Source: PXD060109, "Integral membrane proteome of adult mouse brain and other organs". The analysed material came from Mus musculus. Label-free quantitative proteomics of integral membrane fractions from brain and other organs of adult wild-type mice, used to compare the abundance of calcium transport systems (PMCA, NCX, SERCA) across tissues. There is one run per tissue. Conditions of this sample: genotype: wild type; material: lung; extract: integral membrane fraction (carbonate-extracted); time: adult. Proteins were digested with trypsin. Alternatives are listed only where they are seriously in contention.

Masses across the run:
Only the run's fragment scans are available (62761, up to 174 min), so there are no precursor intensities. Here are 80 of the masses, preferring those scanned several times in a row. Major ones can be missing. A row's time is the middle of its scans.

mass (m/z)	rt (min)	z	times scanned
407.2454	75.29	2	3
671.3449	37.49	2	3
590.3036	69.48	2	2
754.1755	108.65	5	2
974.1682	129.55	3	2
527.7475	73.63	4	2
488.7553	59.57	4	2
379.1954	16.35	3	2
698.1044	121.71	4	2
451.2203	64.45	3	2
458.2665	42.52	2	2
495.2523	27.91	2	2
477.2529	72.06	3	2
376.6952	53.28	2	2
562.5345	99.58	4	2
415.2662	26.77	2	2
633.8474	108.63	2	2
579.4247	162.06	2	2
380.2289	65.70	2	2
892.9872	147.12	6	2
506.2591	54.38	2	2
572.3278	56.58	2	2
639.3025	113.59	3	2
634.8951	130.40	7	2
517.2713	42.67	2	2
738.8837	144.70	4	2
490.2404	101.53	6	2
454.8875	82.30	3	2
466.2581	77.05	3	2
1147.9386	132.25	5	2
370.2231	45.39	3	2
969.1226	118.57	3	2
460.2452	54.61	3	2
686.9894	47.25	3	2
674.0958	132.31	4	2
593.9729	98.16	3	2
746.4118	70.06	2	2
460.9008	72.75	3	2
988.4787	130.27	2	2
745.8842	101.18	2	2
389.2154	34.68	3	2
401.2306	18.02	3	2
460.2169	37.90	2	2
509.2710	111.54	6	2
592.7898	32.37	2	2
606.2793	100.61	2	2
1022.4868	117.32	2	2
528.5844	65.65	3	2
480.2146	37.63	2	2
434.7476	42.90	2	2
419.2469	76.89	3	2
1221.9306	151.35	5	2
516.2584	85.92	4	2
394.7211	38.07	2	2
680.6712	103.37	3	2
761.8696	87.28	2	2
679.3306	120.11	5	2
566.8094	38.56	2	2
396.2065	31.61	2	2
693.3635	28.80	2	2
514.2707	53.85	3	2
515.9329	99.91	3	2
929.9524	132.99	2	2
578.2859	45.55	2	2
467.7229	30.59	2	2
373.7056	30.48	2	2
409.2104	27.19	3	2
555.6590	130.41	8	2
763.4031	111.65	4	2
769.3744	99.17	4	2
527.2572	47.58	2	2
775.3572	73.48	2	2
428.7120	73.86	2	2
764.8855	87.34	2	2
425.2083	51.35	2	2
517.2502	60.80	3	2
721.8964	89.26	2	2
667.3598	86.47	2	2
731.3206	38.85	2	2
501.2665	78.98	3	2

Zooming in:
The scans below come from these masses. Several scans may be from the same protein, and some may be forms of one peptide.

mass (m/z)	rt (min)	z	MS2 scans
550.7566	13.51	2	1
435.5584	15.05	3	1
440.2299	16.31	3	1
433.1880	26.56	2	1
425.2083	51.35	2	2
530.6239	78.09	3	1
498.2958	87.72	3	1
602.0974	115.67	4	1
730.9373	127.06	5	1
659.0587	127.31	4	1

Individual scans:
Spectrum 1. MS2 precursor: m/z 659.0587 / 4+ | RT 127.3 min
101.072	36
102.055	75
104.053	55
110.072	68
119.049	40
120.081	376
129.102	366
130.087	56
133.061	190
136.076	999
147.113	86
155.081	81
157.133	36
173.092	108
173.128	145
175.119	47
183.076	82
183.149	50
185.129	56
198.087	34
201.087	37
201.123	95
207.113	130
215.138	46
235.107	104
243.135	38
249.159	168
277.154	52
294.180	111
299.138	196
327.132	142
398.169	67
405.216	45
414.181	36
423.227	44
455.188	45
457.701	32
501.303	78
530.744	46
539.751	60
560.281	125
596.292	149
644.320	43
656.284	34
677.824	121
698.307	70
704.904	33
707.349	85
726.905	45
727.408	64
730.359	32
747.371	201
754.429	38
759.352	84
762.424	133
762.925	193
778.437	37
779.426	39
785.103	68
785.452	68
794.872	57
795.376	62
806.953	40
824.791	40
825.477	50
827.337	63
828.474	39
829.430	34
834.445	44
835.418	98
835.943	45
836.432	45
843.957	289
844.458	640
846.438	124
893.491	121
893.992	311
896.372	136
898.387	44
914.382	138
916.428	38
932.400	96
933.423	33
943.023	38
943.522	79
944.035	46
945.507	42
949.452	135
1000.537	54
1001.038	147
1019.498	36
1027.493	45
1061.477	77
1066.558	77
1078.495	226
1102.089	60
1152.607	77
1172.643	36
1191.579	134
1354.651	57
Assignments: 101.072 = imm(Q), 102.055 = a1, 110.072 = imm(H), 120.081 = imm(F), 129.102 = y1-18, 130.087 = y1-17, 136.076 = imm(Y), 147.113 = y1, 157.133 = LA-28 internal, 173.092 = a2, 173.128 = SL-28 internal, 183.076 = b2-18, 185.129 = LA internal, 201.087 = b2, 201.123 = SL internal, 207.113 = AY-28 internal, 215.138 = IE-28 internal, 235.107 = AY internal, 243.135 = IE internal, 277.154 = y2-17, 294.180 = y2, 327.132 = b4-18, 398.169 = AYY internal, 405.216 = y3-18, 414.181 = b8-18^2, 423.227 = y3, 455.188 = b5-18, 457.701 = b9-18^2, 530.744 = y8-18^2, 539.751 = y8^2, 560.281 = y4, 596.292 = y9^2, 677.824 = y10^2, 698.307 = b7-18, 707.349 = y5, 759.352 = y11^2, 794.872 = y12^2, 795.376 = y12^2 iso1, 835.418 = y6, 914.382 = b9-18, 932.400 = b9, 949.452 = y7, 1061.477 = y8-17, 1078.495 = y8, 1191.579 = y9, 1354.651 = y10
Suggested sequence: EAGSQKDESLAYYIENQFHEFK, probability 99%
Source protein: Transferrin receptor protein 1 (Tfrc, Q62351)

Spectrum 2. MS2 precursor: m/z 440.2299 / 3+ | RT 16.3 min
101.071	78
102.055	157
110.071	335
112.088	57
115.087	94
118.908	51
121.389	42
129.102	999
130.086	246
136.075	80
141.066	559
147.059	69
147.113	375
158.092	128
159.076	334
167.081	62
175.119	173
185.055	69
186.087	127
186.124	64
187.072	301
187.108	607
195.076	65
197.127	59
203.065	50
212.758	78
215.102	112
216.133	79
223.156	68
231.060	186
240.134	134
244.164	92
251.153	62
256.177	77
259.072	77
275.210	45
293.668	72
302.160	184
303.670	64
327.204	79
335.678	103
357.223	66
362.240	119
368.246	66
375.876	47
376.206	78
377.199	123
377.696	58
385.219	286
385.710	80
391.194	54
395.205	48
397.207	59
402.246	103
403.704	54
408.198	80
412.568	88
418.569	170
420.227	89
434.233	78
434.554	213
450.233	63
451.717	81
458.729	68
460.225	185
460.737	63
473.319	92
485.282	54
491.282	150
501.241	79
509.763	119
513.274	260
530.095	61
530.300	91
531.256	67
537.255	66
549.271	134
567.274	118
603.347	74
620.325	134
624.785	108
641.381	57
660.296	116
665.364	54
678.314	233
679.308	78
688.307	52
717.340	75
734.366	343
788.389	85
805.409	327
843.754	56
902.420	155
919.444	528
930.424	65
Assignments: 101.071 = imm(Q), 102.055 = imm(E), 112.088 = imm(R-17), 129.102 = y1-18, 130.086 = y1-17, 147.113 = y1, 256.177 = b2, 357.223 = a3, 377.199 = b6-17^2, 385.219 = b3, 385.710 = b6^2, 403.704 = y6^2, 420.227 = y3, 434.233 = precursor-18^3, 434.554 = precursor-17^3, 450.233 = b7^2, 458.729 = y7-18^2, 485.282 = a4, 513.274 = b4, 531.256 = y4-18, 537.255 = b8^2, 549.271 = y4, 641.381 = b5, 660.296 = y5-18, 678.314 = y5, 788.389 = y6-18
Suggested sequence: RVEQKEEC[Propionamide]VK, probability 90%
Source protein: Transferrin receptor protein 1 (Tfrc, Q62351)

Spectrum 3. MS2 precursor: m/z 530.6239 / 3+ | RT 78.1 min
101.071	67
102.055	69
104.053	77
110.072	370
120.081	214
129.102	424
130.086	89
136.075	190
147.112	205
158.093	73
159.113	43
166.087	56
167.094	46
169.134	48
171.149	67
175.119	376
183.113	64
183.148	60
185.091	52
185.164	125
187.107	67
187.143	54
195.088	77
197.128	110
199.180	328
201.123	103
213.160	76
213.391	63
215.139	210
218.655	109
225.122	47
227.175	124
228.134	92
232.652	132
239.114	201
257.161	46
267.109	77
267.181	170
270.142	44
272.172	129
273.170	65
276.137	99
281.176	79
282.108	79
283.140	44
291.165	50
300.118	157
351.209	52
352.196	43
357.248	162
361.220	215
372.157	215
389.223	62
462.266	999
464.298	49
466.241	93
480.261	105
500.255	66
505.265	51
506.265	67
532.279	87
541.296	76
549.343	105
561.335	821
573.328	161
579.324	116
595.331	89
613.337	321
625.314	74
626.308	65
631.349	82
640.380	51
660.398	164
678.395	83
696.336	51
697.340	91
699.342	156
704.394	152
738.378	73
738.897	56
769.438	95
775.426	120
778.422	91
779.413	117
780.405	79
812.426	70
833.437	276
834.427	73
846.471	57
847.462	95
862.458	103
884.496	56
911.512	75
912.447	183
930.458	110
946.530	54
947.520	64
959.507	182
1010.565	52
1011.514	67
Assignments: 102.055 = a1, 104.053 = imm(M), 158.093 = y1-17, 175.119 = y1, 215.139 = a2, 225.122 = b2-18, 257.161 = y2-17, 281.176 = y5^2, 282.108 = PSD-18 internal, 300.118 = PSD internal, 361.220 = y3, 372.157 = b3-18, 389.223 = LM[Oxidation]K internal, 462.266 = y4, 480.261 = y9^2, 500.255 = b4-18, 506.265 = b9-18^2, 561.335 = y5, 613.337 = b5-18, 631.349 = b5, 660.398 = y6, 775.426 = y7, 862.458 = y8, 912.447 = b8-18, 930.458 = b8, 959.507 = y9, 1011.514 = b9-18
Suggested sequence: ELM[Oxidation]KLPSDVVTSVR, probability 99%
Source protein: Ornithine aminotransferase, mitochondrial (Oat, P29758)

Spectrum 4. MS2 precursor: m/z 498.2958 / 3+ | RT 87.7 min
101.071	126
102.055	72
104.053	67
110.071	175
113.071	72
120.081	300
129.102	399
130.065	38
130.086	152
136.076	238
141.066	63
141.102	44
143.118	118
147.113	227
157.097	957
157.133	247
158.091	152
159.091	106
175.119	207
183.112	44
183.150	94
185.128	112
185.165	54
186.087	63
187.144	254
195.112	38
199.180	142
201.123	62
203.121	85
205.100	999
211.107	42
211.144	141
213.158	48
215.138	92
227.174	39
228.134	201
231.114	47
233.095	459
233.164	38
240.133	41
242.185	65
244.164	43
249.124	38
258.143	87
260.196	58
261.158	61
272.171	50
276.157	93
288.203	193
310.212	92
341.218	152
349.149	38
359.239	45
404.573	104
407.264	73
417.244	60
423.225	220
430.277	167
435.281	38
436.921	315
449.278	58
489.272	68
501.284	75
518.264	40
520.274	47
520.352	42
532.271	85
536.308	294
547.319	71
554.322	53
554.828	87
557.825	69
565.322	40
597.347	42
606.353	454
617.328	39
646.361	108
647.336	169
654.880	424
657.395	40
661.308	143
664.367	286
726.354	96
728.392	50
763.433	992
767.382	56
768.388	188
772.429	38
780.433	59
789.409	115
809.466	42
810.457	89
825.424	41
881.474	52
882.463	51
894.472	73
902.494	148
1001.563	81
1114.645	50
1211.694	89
Assignments: 102.055 = imm(E), 157.133 = a2, 158.091 = y1-17, 175.119 = y1, 185.128 = b2, 288.203 = y2, 310.212 = PLV internal, 404.573 = y10^3, 407.264 = PPLV internal, 417.244 = y3, 436.921 = y11^3, 501.284 = y8^2, 520.352 = PPLVI internal, 532.271 = y4, 557.825 = y9^2, 597.347 = y10-18^2, 606.353 = y10^2, 646.361 = y11-17^2, 654.880 = y11^2, 661.308 = y5, 789.409 = y6, 902.494 = y7, 1001.563 = y8, 1114.645 = y9, 1211.694 = y10
Suggested sequence: LAPPLVIKEDEIR, probability 99%
Source protein: Ornithine aminotransferase, mitochondrial (Oat, P29758)
Another precursor seems to contribute: TMVQLFEK, charge 2, m/z 498.26; its peaks: 147.113 = y1, 233.095 = b2, 276.157 = y2, 423.225 = y3, 536.308 = y4, 664.367 = y5, 763.433 = y6, 894.472 = y7

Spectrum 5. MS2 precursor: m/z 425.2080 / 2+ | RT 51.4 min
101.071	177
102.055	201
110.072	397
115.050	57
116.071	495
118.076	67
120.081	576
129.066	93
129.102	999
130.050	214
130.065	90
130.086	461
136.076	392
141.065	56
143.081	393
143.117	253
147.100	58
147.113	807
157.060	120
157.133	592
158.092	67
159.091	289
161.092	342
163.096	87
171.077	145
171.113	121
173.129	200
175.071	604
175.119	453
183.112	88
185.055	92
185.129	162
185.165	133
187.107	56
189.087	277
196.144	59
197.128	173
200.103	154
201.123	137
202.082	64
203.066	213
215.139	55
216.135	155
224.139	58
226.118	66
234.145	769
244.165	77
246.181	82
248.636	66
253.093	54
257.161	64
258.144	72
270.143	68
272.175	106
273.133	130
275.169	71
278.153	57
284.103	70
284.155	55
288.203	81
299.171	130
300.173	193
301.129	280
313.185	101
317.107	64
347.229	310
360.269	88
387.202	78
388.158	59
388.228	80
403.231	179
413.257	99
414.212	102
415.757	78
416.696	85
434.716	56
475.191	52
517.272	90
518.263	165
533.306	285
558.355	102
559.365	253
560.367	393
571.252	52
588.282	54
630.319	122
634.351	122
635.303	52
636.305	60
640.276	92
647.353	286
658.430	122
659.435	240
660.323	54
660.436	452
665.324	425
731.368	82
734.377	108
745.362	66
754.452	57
Assignments: 129.102 = y1-18, 130.086 = y1-17, 147.113 = y1, 159.091 = imm(W), 175.071 = a2, 185.055 = b2-18, 203.066 = b2, 216.135 = y2-18, 234.145 = y2, 317.107 = b3, 347.229 = y3, 387.202 = WIS internal, 388.158 = SNW internal, 414.212 = NWI internal, 416.696 = precursor-17^2, 533.306 = y4, 630.319 = y5-17, 647.353 = y5, 734.377 = y6
Suggested sequence: DSNWISK, probability 99%
Source protein: Transferrin receptor protein 1 (Tfrc, Q62351)

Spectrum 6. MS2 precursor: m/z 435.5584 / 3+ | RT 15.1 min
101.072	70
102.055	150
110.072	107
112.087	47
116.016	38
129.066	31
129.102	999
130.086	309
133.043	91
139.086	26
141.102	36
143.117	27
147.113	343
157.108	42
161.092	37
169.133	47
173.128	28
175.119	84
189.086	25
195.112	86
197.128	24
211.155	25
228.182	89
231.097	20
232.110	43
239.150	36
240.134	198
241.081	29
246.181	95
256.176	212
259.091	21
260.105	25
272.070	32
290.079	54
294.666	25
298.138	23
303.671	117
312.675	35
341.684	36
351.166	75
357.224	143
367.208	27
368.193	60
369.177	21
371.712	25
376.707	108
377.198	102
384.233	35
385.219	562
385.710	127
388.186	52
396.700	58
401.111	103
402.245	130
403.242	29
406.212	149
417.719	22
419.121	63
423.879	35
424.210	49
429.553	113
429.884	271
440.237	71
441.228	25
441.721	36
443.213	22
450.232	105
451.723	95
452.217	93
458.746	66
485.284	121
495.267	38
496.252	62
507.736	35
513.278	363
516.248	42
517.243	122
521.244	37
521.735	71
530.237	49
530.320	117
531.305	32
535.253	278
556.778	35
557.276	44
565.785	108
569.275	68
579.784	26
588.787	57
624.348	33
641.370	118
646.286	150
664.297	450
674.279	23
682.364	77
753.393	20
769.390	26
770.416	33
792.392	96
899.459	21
Relative to scan 2, this peptide measures about 14.01 Da lighter. The peaks in common include that scan's b2, b3, b4, b5, b6^2, b7^2 and y1. Moved by the same mass, divided by the ion's charge: that scan's y3 to 406.212, y4 to 535.253, y5 to 664.297, y6^2 to 396.700.
Assignments: 101.072 = imm(Q), 102.055 = imm(E), 112.087 = imm(R-17), 129.102 = y1-18, 130.086 = y1-17, 133.043 = imm(C(cam)), 147.113 = y1, 228.182 = a2, 231.097 = EE-28 internal, 232.110 = C[Carbamidomethyl]V-28 internal, 239.150 = b2-17, 241.081 = EE-18 internal, 246.181 = y2, 256.176 = b2, 259.091 = EE internal, 260.105 = C[Carbamidomethyl]V internal, 272.070 = EC[Carbamidomethyl]-18 internal, 290.079 = EC[Carbamidomethyl] internal, 312.675 = b5-17^2, 357.224 = a3, 367.208 = b3-18, 368.193 = b3-17, 376.707 = b6-18^2, 377.198 = b6-17^2, 385.219 = b3, 385.710 = b6^2, 388.186 = y6-17^2, 396.700 = y6^2, 401.111 = EEC[Carbamidomethyl]-18 internal, 406.212 = y3, 419.121 = EEC[Carbamidomethyl] internal, 429.553 = precursor-18^3, 429.884 = precursor-17^3, 441.228 = b7-18^2, 441.721 = b7-17^2, 450.232 = b7^2, 451.723 = y7-18^2, 452.217 = y7-17^2, 485.284 = a4, 495.267 = b4-18, 496.252 = b4-17, 513.278 = b4, 516.248 = y8-18^2, 517.243 = y4-18, 521.244 = b8-18^2, 521.735 = b8-17^2, 535.253 = y4, 579.784 = b9^2, 624.348 = b5-17, 641.370 = b5, 646.286 = y5-18, 664.297 = y5, 753.393 = b6-17, 770.416 = b6, 792.392 = y6, 899.459 = b7
Suggested sequence: RVEQKEEC[Carbamidomethyl]VK, probability 99%
Source protein: Transferrin receptor protein 1 (Tfrc, Q62351)

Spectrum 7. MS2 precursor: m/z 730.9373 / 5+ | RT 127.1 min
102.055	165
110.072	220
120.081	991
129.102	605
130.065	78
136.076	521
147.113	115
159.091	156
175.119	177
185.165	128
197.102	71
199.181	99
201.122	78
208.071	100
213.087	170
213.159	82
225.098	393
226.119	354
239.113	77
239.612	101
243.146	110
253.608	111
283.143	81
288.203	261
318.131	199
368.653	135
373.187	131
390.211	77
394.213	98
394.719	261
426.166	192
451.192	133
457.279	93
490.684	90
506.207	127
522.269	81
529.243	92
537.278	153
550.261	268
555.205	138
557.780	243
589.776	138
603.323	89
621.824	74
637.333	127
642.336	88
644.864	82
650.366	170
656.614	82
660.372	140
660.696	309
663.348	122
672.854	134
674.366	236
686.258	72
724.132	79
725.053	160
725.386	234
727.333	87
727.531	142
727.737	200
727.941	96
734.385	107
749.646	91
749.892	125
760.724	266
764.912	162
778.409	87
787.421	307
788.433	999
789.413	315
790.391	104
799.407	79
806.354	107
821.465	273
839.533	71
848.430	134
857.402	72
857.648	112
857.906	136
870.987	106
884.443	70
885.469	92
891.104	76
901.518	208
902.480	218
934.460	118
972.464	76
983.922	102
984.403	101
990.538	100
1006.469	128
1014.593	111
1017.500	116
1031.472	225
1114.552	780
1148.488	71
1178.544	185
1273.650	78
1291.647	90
Assignments: no assignments
Suggested sequence: no peptide assigned

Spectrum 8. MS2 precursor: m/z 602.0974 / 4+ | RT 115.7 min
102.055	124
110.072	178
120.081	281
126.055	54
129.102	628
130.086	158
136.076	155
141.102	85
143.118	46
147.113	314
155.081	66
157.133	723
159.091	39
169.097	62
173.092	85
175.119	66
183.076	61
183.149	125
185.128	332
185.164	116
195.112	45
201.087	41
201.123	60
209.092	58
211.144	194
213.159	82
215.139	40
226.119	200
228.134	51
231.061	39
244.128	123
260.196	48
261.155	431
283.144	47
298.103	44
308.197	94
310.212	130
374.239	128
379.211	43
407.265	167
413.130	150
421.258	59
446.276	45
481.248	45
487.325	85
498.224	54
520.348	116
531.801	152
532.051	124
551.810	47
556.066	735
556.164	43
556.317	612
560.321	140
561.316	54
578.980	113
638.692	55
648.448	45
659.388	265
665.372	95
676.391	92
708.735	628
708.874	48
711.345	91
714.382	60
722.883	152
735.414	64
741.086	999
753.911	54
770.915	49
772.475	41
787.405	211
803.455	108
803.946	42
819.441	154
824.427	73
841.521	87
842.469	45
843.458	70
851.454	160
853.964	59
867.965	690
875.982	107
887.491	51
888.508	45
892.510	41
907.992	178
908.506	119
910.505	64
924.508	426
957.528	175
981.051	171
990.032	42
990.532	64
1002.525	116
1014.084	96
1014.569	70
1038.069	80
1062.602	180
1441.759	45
Against scan 4, the neutral mass is about 912.49 Da heavier. Recurring here: scan 4's b2. Moved by the same mass, divided by the ion's charge: scan 4's y8^2 to 957.528 (y16^2 here), y9^2 to 1014.084 (y17^2 here), y10^2 to 1062.602 (y18^2 here), y10^3 to 708.735 (y18^3 here), y11^3 to 741.086 (y19^3 here).
Assignments: 102.055 = imm(E), 129.102 = y1-18, 130.086 = y1-17, 147.113 = y1, 157.133 = a2, 185.128 = b2, 244.128 = y2-17, 261.155 = y2, 308.197 = PPL internal, 310.212 = PLV internal, 374.239 = y3, 407.265 = PPLV internal, 487.325 = y4, 520.348 = PPLVI internal, 531.801 = y18^4, 532.051 = y18^4 iso1, 556.066 = y19^4, 556.317 = y19^4 iso1, 638.692 = y16^3, 648.448 = PPLVIK internal, 665.372 = y11^2, 676.391 = y17^3, 708.735 = y18^3, 722.883 = y12^2, 741.086 = y19^3, 787.405 = y13^2, 851.454 = y14^2, 907.992 = y15^2, 957.528 = y16^2, 1014.084 = y17^2, 1062.602 = y18^2
Suggested sequence: LAPPLVIKEDEIRESVEIINK, probability 99%
Source protein: Ornithine aminotransferase, mitochondrial (Oat, P29758)
Another precursor seems to contribute: EADDIVNWLK, charge 2, m/z 601.81; its peaks: 201.087 = b2, 260.196 = y2, 446.276 = y3, 560.321 = y4, 659.388 = y5, 772.475 = y6, 1002.525 = y8

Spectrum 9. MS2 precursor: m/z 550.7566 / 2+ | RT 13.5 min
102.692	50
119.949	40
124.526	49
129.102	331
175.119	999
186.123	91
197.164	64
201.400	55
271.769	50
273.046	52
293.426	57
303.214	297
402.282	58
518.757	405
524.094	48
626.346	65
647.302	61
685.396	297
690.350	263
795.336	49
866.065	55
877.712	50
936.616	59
Assignments: no assignments
Suggested sequence: no peptide assigned

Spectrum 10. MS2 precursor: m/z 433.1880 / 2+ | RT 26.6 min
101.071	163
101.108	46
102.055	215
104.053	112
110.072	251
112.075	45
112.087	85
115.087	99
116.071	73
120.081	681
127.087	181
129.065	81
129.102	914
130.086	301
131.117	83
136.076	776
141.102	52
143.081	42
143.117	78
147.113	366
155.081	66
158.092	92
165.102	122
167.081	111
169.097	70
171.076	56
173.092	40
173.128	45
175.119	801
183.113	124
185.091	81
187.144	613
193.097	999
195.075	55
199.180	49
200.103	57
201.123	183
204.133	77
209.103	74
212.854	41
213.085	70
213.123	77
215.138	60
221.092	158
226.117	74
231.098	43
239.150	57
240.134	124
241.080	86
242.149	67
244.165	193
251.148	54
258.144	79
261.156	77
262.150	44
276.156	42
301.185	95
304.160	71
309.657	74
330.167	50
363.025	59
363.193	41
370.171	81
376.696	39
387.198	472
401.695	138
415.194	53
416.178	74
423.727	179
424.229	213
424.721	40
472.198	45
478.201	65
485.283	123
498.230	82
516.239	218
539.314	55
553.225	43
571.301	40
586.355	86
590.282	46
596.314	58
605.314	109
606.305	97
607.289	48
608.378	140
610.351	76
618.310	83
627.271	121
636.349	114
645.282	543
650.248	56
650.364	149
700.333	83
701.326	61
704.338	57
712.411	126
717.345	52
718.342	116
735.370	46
Assignments: 102.055 = imm(E), 112.087 = imm(R-17), 136.076 = imm(Y), 158.092 = y1-17, 175.119 = y1, 193.097 = a2, 221.092 = b2, 370.171 = y3-17, 387.198 = y3, 498.230 = y4-18, 516.239 = y4, 627.271 = y5-18, 645.282 = y5
Suggested sequence: GYEEPDR, probability 95%
Source protein: Transferrin receptor protein 1 (Tfrc, Q62351)

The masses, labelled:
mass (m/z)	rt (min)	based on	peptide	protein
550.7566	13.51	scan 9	no label	-
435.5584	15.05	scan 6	RVEQKEEC[Carbamidomethyl]VK	Tfrc
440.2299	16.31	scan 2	RVEQKEEC[Propionamide]VK	Tfrc
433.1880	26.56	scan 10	GYEEPDR	Tfrc
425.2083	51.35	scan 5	DSNWISK	Tfrc
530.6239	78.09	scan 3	ELM[Oxidation]KLPSDVVTSVR	Oat
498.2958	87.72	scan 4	LAPPLVIKEDEIR	Oat
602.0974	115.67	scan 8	LAPPLVIKEDEIRESVEIINK	Oat
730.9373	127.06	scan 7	no label	-
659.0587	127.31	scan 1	EAGSQKDESLAYYIENQFHEFK	Tfrc

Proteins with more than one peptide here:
- Scans 1, 2, 5, 6 and 10: 4 peptides of Transferrin receptor protein 1 (Tfrc, Q62351). These scans cover residues 91-100, 158-179, 397-403 and 528-534 of its 763 residues.
- Scans 3, 4 and 8: 3 peptides of Ornithine aminotransferase, mitochondrial (Oat, P29758). These scans cover residues 359-372 and 414-434 of its 439 residues.